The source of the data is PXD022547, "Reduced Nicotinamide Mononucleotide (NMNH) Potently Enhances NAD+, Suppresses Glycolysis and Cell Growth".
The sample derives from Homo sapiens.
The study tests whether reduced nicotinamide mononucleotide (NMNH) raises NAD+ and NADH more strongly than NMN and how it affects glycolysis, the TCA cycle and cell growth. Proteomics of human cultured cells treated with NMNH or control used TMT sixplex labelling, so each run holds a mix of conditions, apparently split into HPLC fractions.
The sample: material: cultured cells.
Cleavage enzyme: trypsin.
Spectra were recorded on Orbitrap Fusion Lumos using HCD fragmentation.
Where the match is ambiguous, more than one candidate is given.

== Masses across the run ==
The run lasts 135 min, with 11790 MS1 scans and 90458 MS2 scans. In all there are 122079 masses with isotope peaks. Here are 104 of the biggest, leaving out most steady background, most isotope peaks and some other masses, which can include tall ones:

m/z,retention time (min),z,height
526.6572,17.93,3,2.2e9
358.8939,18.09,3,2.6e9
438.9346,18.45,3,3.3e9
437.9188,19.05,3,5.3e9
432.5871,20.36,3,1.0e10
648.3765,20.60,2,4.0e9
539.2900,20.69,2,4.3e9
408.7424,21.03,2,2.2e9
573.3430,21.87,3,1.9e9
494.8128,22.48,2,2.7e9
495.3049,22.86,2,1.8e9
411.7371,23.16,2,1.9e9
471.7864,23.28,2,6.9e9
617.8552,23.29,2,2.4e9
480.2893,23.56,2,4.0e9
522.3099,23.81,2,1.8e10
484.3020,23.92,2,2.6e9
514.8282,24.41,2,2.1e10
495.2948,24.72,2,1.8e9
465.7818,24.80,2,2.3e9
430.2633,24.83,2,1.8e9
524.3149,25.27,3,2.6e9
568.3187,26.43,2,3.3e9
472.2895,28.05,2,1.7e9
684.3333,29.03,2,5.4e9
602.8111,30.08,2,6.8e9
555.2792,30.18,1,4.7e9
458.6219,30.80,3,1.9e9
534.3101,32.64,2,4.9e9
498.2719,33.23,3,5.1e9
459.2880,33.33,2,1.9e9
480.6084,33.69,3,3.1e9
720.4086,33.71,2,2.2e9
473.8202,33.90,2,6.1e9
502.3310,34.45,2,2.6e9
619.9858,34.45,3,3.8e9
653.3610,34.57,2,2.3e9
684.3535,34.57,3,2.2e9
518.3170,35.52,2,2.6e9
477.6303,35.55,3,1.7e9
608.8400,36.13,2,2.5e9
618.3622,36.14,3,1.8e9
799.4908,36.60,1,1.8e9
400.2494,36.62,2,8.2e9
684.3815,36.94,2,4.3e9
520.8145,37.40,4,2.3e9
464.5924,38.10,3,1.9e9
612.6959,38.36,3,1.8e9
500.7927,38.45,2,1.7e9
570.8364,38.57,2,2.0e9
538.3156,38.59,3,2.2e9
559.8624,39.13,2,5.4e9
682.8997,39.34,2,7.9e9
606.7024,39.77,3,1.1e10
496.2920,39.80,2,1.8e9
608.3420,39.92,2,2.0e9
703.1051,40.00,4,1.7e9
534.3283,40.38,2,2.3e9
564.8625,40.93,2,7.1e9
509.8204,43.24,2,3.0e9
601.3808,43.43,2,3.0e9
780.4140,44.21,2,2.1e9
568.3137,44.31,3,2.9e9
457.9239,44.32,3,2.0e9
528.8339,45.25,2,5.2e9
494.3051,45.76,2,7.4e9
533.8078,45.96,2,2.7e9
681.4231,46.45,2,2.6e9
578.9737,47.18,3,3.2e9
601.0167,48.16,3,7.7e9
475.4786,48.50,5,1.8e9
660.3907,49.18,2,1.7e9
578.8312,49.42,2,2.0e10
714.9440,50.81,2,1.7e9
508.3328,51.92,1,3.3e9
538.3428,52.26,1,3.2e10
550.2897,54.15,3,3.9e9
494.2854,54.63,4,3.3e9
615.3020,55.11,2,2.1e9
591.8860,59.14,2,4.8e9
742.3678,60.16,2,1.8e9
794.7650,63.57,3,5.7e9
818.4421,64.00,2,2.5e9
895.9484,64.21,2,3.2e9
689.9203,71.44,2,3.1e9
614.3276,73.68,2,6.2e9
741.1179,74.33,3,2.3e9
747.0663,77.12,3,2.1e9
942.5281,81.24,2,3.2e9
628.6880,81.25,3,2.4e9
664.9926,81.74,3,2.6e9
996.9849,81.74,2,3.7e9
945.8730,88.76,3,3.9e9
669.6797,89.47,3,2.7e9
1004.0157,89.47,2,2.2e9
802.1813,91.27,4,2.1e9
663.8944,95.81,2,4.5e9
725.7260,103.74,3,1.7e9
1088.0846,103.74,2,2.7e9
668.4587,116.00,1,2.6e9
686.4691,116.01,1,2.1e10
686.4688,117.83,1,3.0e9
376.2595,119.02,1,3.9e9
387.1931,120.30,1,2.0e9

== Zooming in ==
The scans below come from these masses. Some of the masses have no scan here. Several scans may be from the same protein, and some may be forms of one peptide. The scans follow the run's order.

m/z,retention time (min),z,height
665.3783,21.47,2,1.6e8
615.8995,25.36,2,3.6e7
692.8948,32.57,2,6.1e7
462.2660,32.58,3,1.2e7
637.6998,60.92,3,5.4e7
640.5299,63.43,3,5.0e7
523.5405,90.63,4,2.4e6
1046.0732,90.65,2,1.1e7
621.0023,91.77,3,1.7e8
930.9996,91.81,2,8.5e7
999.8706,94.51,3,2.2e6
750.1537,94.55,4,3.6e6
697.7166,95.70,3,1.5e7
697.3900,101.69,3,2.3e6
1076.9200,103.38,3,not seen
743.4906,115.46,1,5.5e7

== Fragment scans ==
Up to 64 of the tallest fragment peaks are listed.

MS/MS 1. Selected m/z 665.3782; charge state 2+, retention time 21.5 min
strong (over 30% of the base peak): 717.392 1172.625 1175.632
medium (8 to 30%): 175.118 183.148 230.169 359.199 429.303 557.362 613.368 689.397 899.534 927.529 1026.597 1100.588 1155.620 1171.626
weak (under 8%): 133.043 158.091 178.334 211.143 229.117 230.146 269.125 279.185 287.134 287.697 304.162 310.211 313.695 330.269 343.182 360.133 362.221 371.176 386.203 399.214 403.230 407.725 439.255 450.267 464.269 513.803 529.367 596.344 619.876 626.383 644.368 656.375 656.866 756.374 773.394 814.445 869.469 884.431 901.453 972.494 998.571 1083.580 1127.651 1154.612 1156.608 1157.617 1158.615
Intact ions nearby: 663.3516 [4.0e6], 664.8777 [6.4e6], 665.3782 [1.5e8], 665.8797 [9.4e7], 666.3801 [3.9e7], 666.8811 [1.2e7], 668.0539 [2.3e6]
Peptide call: [TMT6plex]-KAQC[Carbamidomethyl]PIVER 50%; alternatively K[TMT6plex]AQC[Carbamidomethyl]PIVER 45%
Too few site-determining ions to place the modification firmly.
From: Small ribosomal subunit protein uS7 (RPS5, P46782)
Ions assigned for the first candidate: 133.043 Imm-C(cam), 158.091 y1-NH3, 175.118 y1, 183.148 internal PI-CO, 211.143 internal PI, 229.117 internal VE, 230.169 whole tag, 287.134 y2-NH3, 304.162 y2, 310.211 internal PIV, 330.269 a1, 359.199 b4^2, 360.133 internal AQC[Carbamidomethyl], 371.176 internal C[Carbamidomethyl]PI, 386.203 y3-NH3, 399.214 b5-NH3^2, 403.230 y3, 407.725 b5^2, 429.303 b2, 439.255 internal PIVE, 464.269 b6^2, 513.803 b7^2, 529.367 a3, 557.362 b3, 596.344 y5-NH3, 613.368 y5, 656.375 p-H2O^2, 656.866 p-NH3^2, 689.397 a4, 717.392 b4, 756.374 y6-NH3, 773.394 y6, 814.445 b5, 884.431 y7-NH3, 899.534 a6, 901.453 y7, 927.529 b6, 972.494 y8, 1026.597 b7

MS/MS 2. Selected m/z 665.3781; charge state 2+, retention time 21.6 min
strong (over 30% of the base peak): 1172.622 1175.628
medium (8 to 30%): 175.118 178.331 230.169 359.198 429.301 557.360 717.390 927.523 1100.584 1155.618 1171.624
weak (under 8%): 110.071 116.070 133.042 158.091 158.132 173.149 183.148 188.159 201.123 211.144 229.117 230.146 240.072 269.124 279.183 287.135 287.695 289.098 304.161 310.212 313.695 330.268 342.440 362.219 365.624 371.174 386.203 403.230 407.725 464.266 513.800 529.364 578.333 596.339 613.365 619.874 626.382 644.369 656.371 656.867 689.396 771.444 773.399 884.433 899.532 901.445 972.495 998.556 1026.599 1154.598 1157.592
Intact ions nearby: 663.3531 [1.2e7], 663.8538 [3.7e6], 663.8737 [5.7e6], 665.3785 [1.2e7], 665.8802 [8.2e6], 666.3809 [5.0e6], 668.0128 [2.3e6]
Peptide call: [TMT6plex]-KAQC[Carbamidomethyl]PIVER 70%; alternatively K[TMT6plex]AQC[Carbamidomethyl]PIVER 25%
Too few site-determining ions to place the modification firmly.
From: Small ribosomal subunit protein uS7 (RPS5, P46782)
Ions assigned for the first candidate: 133.042 Imm-C(cam), 158.091 y1-NH3, 175.118 y1, 183.148 internal PI-CO, 201.123 internal VE-CO, 211.144 internal PI, 229.117 internal VE, 230.169 whole tag, 287.135 y2-NH3, 289.098 internal QC[Carbamidomethyl], 304.161 y2, 310.212 internal PIV, 330.268 a1, 359.198 b4^2, 371.174 internal C[Carbamidomethyl]PI, 386.203 y3-NH3, 403.230 y3, 407.725 b5^2, 429.301 b2, 464.266 b6^2, 513.800 b7^2, 529.364 a3, 557.360 b3, 596.339 y5-NH3, 613.365 y5, 656.371 p-H2O^2, 656.867 p-NH3^2, 689.396 a4, 717.390 b4, 773.399 y6, 884.433 y7-NH3, 899.532 a6, 901.445 y7, 927.523 b6, 972.495 y8, 1026.599 b7

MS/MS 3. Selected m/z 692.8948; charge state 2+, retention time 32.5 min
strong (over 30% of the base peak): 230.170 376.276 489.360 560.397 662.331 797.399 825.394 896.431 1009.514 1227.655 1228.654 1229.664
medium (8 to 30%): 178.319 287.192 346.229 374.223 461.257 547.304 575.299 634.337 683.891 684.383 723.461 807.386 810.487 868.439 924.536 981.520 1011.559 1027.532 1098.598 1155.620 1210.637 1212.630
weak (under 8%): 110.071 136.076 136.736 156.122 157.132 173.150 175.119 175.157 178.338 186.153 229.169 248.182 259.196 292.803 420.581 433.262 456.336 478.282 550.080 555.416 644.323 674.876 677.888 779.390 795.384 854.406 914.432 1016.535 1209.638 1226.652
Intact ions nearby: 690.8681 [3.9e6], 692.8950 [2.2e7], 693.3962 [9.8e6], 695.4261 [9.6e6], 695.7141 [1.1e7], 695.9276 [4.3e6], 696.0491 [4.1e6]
Peptide call: [TMT6plex]-GSSNSYAIK[TMT6plex] 99%
From: Small ribosomal subunit protein uS7 (RPS5, P46782)
Ions assigned: 136.076 Imm-Y, 230.170 whole tag, 259.196 a1, 287.192 b1, 346.229 a2, 374.223 b2, 376.276 y1, 433.262 a3, 461.257 b3, 489.360 y2, 547.304 a4, 560.397 y3, 575.299 b4, 634.337 a5, 644.323 b5-H2O, 662.331 b5, 683.891 p-H2O^2, 684.383 p-NH3^2, 723.461 y4, 797.399 a6, 807.386 b6-H2O, 810.487 y5, 825.394 b6, 868.439 a7, 896.431 b7, 924.536 y6, 981.520 a8, 1009.514 b8, 1011.559 y7, 1098.598 y8

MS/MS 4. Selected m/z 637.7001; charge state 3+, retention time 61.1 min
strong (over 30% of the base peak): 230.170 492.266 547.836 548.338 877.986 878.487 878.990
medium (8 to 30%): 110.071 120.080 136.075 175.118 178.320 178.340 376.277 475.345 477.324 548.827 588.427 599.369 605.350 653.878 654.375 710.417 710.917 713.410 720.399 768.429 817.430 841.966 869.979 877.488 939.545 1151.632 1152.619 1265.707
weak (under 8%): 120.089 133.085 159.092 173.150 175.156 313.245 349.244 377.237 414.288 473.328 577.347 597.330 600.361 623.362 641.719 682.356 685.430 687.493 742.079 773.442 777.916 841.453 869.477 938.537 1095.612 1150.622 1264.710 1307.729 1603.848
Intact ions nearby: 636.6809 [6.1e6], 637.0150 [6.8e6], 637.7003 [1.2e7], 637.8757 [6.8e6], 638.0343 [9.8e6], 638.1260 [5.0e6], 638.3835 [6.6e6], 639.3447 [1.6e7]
Peptide call: [TMT6plex]-FDLPDMK[TMT6plex]ETK[TMT6plex] 99%
From: Interferon-induced, double-stranded RNA-activated protein kinase (EIF2AK2, P19525)
Ions assigned: 120.080 Imm-F, 230.170 whole tag, 349.244 a1, 376.277 y1, 377.237 b1, 477.324 y2, 492.266 b2, 547.836 y5^2, 548.338 y5^2 isotope, 605.350 b3, 653.878 y7^2, 654.375 y7^2 isotope, 710.417 y8^2, 710.917 y8^2 isotope, 817.430 b5

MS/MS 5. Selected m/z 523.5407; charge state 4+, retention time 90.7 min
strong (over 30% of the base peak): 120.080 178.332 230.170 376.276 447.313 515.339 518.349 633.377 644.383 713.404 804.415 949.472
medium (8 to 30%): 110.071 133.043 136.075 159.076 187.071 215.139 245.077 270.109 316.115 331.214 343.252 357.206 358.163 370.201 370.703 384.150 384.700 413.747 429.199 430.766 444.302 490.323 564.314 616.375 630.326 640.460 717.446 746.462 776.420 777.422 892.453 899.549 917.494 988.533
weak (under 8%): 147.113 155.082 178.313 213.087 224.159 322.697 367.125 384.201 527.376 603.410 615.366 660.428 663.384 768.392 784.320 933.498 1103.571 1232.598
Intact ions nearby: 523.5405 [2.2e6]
Peptide call: [TMT6plex]-TIAEC[Carbamidomethyl]LADELIN[Deamidated]AAK[TMT6plex] 99%
From: Small ribosomal subunit protein uS7 (RPS5, P46782)
Ions assigned: 133.043 Imm-C(cam), 159.076 internal AD-CO, 187.071 internal AD, 224.159 y2^2, 230.170 whole tag, 245.077 internal DE, 316.115 internal ADE, 331.214 b1, 358.163 internal DEL, 376.276 y1, 429.199 internal LADE, 444.302 b2, 447.313 y2, 515.339 b3, 518.349 y3, 615.366 y4-H2O, 633.377 y4, 644.383 b4, 746.462 y5, 776.420 a5, 804.415 b5, 917.494 b6, 988.533 b7, 1103.571 b8, 1232.598 b9

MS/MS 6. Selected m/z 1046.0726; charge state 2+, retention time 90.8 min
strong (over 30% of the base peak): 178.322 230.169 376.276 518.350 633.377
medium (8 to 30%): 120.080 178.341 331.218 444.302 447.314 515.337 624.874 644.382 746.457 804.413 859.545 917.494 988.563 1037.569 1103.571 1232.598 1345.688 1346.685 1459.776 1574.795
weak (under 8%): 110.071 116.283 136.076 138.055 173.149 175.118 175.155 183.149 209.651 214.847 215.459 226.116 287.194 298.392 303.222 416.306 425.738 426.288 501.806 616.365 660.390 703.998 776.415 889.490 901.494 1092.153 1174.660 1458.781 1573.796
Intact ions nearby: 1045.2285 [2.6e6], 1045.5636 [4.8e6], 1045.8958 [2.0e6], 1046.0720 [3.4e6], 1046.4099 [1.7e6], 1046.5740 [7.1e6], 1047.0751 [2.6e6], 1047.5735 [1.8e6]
Same neutral mass as scan 5, at another charge and at about the same time. Shared peaks include that scan's b5, b6, b9, y1, y2, y3, y4 and y5.
Peptide call: [TMT6plex]-TIAEC[Carbamidomethyl]LADELIN[Deamidated]AAK[TMT6plex] 99%
From: Small ribosomal subunit protein uS7 (RPS5, P46782)
Ions assigned: 230.169 whole tag, 303.222 a1, 331.218 b1, 376.276 y1, 416.306 a2, 426.288 b2-H2O, 444.302 b2, 447.314 y2, 515.337 b3, 518.350 y3, 633.377 y4, 644.382 b4, 746.457 y5, 776.415 a5, 804.413 b5, 859.545 y6, 917.494 b6, 1037.569 p-NH3^2, 1174.660 y9, 1232.598 b9, 1345.688 b10, 1346.685 b10 isotope, 1458.781 b11, 1573.796 b12

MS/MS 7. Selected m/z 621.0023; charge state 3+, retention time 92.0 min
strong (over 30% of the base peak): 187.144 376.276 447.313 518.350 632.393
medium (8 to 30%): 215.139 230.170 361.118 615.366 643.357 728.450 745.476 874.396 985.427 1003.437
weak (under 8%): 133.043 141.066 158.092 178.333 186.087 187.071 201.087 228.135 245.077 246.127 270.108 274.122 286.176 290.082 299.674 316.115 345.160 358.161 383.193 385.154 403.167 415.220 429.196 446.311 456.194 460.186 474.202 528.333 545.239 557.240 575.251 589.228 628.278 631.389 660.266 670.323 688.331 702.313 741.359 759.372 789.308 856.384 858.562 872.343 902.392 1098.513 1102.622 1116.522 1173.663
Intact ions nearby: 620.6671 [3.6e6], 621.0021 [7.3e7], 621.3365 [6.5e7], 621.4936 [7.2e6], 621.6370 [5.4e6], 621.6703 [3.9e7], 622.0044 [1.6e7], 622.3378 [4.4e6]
Compared with scan 6, this peptide measures about 230.15 Da lighter. Recurring here: that scan's y1, y2 and y3.
Peptide call: TIAEC[Carbamidomethyl]LADELINAAK[TMT6plex] 99%
From: Small ribosomal subunit protein uS7 (RPS5, P46782)
Ions assigned: 133.043 Imm-C(cam), 158.092 internal NA-CO, 186.087 internal NA, 187.071 internal AD, 187.144 a2, 201.087 internal AE, 215.139 b2, 228.135 internal IN, 230.170 whole tag, 245.077 internal DE, 246.127 internal C[Carbamidomethyl]L-CO, 274.122 internal C[Carbamidomethyl]L, 286.176 b3, 290.082 internal EC[Carbamidomethyl], 316.115 internal ADE, 345.160 internal C[Carbamidomethyl]LA, 358.161 internal DEL, 361.118 internal AEC[Carbamidomethyl], 376.276 y1, 385.154 internal EC[Carbamidomethyl]L-H2O, 403.167 internal EC[Carbamidomethyl]L, 415.220 b4, 429.196 internal LADE, 447.313 y2, 460.186 internal C[Carbamidomethyl]LAD, 474.202 internal IAEC[Carbamidomethyl], 518.350 y3, 557.240 b5-H2O, 575.251 b5, 615.366 y4-NH3, 632.393 y4, 670.323 b6-H2O, 688.331 b6, 728.450 y5-NH3, 741.359 b7-H2O, 745.476 y5, 759.372 b7, 856.384 b8-H2O, 858.562 y6, 874.396 b8, 985.427 b9-H2O, 1003.437 b9, 1098.513 b10-H2O, 1102.622 y8, 1116.522 b10, 1173.663 y9

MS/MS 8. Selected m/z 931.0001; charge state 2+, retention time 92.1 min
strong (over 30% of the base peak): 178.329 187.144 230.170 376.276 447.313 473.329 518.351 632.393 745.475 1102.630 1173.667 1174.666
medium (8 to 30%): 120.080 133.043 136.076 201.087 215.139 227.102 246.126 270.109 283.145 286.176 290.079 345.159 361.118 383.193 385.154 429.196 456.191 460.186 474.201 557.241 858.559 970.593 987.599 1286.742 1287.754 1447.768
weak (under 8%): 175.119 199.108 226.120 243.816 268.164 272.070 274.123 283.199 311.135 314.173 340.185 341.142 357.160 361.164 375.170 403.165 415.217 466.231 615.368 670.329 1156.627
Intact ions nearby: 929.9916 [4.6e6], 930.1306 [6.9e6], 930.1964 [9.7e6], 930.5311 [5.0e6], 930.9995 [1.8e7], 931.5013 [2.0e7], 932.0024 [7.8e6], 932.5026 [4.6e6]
Same neutral mass as scan 7, at another charge and at about the same time. Recurring here: scan 7's y1, y2, y3, y4, y5, y6, y8 and y9.
Peptide call: TIAEC[Carbamidomethyl]LADELINAAK[TMT6plex] 99%
From: Small ribosomal subunit protein uS7 (RPS5, P46782)
Ions assigned: 133.043 Imm-C(cam), 187.144 a2, 201.087 internal AE, 215.139 b2, 230.170 whole tag, 246.126 internal C[Carbamidomethyl]L-CO, 268.164 b3-H2O, 272.070 internal EC[Carbamidomethyl]-H2O, 274.123 internal C[Carbamidomethyl]L, 286.176 b3, 290.079 internal EC[Carbamidomethyl], 314.173 internal IAE, 345.159 internal C[Carbamidomethyl]LA, 361.118 internal AEC[Carbamidomethyl], 376.276 y1, 385.154 internal EC[Carbamidomethyl]L-H2O, 403.165 internal EC[Carbamidomethyl]L, 415.217 b4, 429.196 internal LADE, 447.313 y2, 460.186 internal C[Carbamidomethyl]LAD, 474.201 internal IAEC[Carbamidomethyl], 518.351 y3, 557.241 b5-H2O, 615.368 y4-NH3, 632.393 y4, 670.329 b6-H2O, 745.475 y5, 858.559 y6, 987.599 y7, 1102.630 y8, 1173.667 y9, 1174.666 y9 isotope, 1286.742 y10, 1287.754 y10 isotope

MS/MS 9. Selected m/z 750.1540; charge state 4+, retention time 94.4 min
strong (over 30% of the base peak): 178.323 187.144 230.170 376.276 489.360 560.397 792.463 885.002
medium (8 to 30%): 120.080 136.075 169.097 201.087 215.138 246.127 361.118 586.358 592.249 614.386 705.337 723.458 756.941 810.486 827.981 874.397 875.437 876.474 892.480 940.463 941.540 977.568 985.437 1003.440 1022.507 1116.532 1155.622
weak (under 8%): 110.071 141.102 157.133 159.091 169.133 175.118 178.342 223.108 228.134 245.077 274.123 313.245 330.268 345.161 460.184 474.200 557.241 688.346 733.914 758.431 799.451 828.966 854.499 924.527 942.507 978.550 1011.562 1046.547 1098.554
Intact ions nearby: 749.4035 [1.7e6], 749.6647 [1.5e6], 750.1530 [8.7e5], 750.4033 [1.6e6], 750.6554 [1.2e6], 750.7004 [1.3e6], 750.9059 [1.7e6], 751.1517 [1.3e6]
Against scan 7, the neutral mass is about 1136.60 Da heavier. Recurring here: scan 7's b2, b8, b9, b10 and y1.
Peptide call: TIAEC[Carbamidomethyl]LADELINAAK[TMT6plex]GSSNSYAIK[TMT6plex] 99%
From: Small ribosomal subunit protein uS7 (RPS5, P46782)
Ions assigned: 136.075 Imm-Y, 187.144 a2, 201.087 internal AE, 215.138 b2, 228.134 internal IN, 230.170 whole tag, 245.077 internal DE, 246.127 internal C[Carbamidomethyl]L-CO, 274.123 internal C[Carbamidomethyl]L, 345.161 internal C[Carbamidomethyl]LA, 361.118 internal AEC[Carbamidomethyl], 376.276 y1, 460.184 internal C[Carbamidomethyl]LAD, 474.200 internal IAEC[Carbamidomethyl], 489.360 y2, 557.241 b5-H2O, 560.397 y3, 614.386 internal NAAK[TMT6plex], 723.458 y4, 756.941 y10^2, 792.463 y11^2, 810.486 y5, 827.981 y12^2, 874.397 b8, 885.002 y13^2, 924.527 y6, 941.540 y14^2, 985.437 b9-H2O, 1003.440 b9, 1011.562 y7, 1116.532 b10, 1155.622 y9

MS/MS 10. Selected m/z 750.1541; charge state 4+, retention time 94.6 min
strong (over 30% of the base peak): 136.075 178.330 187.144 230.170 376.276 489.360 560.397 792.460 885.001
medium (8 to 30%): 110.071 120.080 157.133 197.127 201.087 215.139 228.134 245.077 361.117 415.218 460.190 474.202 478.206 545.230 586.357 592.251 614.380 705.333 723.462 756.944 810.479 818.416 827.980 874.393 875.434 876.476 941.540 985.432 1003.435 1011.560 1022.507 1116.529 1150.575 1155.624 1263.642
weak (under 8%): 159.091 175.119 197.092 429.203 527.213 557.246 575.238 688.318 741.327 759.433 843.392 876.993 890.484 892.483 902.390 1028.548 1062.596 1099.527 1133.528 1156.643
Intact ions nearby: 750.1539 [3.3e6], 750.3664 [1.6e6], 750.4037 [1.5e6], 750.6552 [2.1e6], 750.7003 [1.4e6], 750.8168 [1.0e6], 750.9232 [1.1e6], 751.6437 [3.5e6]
The same precursor as scan 9 and at about the same time. The peaks in common include that scan's y5, y7, y9, y10^2, y11^2, y12^2, y13^2 and y14^2.
Peptide call: TIAEC[Carbamidomethyl]LADELINAAK[TMT6plex]GSSNSYAIK[TMT6plex] 99%
From: Small ribosomal subunit protein uS7 (RPS5, P46782)
Ions assigned: 136.075 Imm-Y, 187.144 a2, 197.127 b2-H2O, 201.087 internal AE, 215.139 b2, 228.134 internal IN, 230.170 whole tag, 245.077 internal DE, 361.117 internal AEC[Carbamidomethyl], 376.276 y1, 415.218 b4, 474.202 internal IAEC[Carbamidomethyl], 489.360 y2, 557.246 b5-H2O, 560.397 y3, 575.238 b5, 614.380 internal NAAK[TMT6plex], 723.462 y4, 756.944 y10^2, 792.460 y11^2, 810.479 y5, 827.980 y12^2, 874.393 b8, 876.476 y13-NH3^2, 885.001 y13^2, 941.540 y14^2, 985.432 b9-H2O, 1003.435 b9, 1011.560 y7, 1028.548 b18-H2O^2, 1062.596 y16^2, 1116.529 b10, 1155.624 y9

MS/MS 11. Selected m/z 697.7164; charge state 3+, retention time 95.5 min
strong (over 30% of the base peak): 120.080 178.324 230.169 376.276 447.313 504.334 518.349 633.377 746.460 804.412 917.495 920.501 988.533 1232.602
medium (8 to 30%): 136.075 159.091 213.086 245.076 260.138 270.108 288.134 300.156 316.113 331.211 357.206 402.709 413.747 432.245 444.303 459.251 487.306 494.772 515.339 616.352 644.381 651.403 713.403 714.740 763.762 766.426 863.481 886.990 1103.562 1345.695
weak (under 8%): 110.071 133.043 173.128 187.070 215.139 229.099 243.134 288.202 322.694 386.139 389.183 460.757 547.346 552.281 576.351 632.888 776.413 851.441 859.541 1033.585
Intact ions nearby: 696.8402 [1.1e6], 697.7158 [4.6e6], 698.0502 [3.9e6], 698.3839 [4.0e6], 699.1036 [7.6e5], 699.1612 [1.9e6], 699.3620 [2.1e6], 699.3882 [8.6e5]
The same neutral mass as scan 6, at another charge, but 5 min later. The peaks in common include that scan's b9, b10, y1, y2, y3, y4, y5 and y6.
Peptide call: [TMT6plex]-TIAEC[Carbamidomethyl]LADELIN[Deamidated]AAK[TMT6plex] 99%
From: Small ribosomal subunit protein uS7 (RPS5, P46782)
Ions assigned: 133.043 Imm-C(cam), 187.070 internal AD, 215.139 internal EL-CO, 230.169 whole tag, 243.134 internal EL, 245.076 internal DE, 300.156 internal LAD, 316.113 internal ADE, 376.276 y1, 444.303 b2, 447.313 y2, 515.339 b3, 518.349 y3, 616.352 y4-NH3, 633.377 y4, 644.381 b4, 746.460 y5, 776.413 a5, 804.412 b5, 859.541 y6, 917.495 b6, 988.533 b7, 1103.562 b8, 1232.602 b9, 1345.695 b10

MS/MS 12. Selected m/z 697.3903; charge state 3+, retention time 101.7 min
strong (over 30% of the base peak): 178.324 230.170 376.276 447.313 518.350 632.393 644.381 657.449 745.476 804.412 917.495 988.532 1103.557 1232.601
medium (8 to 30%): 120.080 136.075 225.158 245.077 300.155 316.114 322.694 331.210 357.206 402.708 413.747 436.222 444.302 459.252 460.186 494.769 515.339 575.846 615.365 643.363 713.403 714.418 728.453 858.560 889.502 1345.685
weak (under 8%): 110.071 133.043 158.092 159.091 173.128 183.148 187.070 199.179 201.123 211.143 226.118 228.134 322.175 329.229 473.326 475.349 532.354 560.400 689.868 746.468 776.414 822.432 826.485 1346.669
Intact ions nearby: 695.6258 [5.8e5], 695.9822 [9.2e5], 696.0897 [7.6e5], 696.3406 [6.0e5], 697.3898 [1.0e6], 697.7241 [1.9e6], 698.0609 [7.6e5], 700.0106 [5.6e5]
Relative to scan 8, the neutral mass is about 229.16 Da heavier. The peaks in common include that scan's y1, y2, y3, y4, y5 and y6. Moved by the same mass: scan 8's b2 to 444.302, b3 to 515.339, b4 to 644.381.
Peptide call: [TMT6plex]-TIAEC[Carbamidomethyl]LADELINAAK[TMT6plex] 99%
From: Small ribosomal subunit protein uS7 (RPS5, P46782)
Ions assigned: 133.043 Imm-C(cam), 187.070 internal AD, 228.134 internal IN, 230.170 whole tag, 245.077 internal DE, 300.155 internal LAD, 316.114 internal ADE, 376.276 y1, 444.302 b2, 447.313 y2, 460.186 internal C[Carbamidomethyl]LAD, 515.339 b3, 518.350 y3, 615.365 y4-NH3, 632.393 y4, 644.381 b4, 728.453 y5-NH3, 745.476 y5, 776.414 a5, 804.412 b5, 858.560 y6, 889.502 a6, 917.495 b6, 988.532 b7, 1103.557 b8, 1232.601 b9, 1345.685 b10

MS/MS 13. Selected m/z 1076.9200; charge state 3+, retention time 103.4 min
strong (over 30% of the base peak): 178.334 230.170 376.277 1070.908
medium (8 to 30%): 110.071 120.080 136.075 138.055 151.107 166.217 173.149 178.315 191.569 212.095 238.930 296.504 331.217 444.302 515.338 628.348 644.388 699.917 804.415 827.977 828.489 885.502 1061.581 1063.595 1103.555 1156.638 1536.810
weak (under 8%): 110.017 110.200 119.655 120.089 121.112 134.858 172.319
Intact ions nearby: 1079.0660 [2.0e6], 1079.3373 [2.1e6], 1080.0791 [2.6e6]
Peptide call: [TMT6plex]-TIAEC[Carbamidomethyl]LADELIN[Deamidated]AAK[TMT6plex]GSSNSYAIK[TMT6plex] as its M+1 isotope 75%; alternatively [TMT6plex]-TIAEC[Carbamidomethyl]LADELINAAK[TMT6plex]GSSN[Deamidated]SYAIK[TMT6plex] as its M+1 isotope 15%
From: Small ribosomal subunit protein uS7 (RPS5, P46782)
Ions assigned for the first candidate: 136.075 Imm-Y, 230.170 whole tag, 331.217 b1, 376.277 y1, 444.302 b2, 515.338 b3, 644.388 b4, 804.415 b5, 827.977 y12^2, 885.502 y13^2, 1070.908 p-NH3^3, 1103.555 b8

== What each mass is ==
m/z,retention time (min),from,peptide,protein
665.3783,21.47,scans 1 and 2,[TMT6plex]-KAQC[Carbamidomethyl]PIVER (site uncertain),RPS5
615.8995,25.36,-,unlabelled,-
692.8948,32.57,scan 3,[TMT6plex]-GSSNSYAIK[TMT6plex],RPS5
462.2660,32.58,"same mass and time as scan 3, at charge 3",[TMT6plex]-GSSNSYAIK[TMT6plex],RPS5
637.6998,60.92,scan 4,[TMT6plex]-FDLPDMK[TMT6plex]ETK[TMT6plex],EIF2AK2
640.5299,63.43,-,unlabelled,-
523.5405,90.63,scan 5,[TMT6plex]-TIAEC[Carbamidomethyl]LADELIN[Deamidated]AAK[TMT6plex],RPS5
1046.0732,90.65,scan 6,[TMT6plex]-TIAEC[Carbamidomethyl]LADELIN[Deamidated]AAK[TMT6plex],RPS5
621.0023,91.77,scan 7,TIAEC[Carbamidomethyl]LADELINAAK[TMT6plex],RPS5
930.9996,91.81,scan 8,TIAEC[Carbamidomethyl]LADELINAAK[TMT6plex],RPS5
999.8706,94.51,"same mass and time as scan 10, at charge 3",TIAEC[Carbamidomethyl]LADELINAAK[TMT6plex]GSSNSYAIK[TMT6plex],RPS5
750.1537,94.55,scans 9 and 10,TIAEC[Carbamidomethyl]LADELINAAK[TMT6plex]GSSNSYAIK[TMT6plex],RPS5
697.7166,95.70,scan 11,[TMT6plex]-TIAEC[Carbamidomethyl]LADELIN[Deamidated]AAK[TMT6plex],RPS5
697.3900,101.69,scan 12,[TMT6plex]-TIAEC[Carbamidomethyl]LADELINAAK[TMT6plex],RPS5
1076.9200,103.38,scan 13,[TMT6plex]-TIAEC[Carbamidomethyl]LADELIN[Deamidated]AAK[TMT6plex]GSSNSYAIK[TMT6plex] as its M+1 isotope (uncertain),RPS5
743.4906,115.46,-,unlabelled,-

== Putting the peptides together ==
- Scans 1, 2, 3, 5, 6, 7, 8, 9, 10, 11, 12 and 13: 4 peptides of Small ribosomal subunit protein uS7 (RPS5, P46782). These scans cover residues 63-71 and 168-191 of its 204 residues.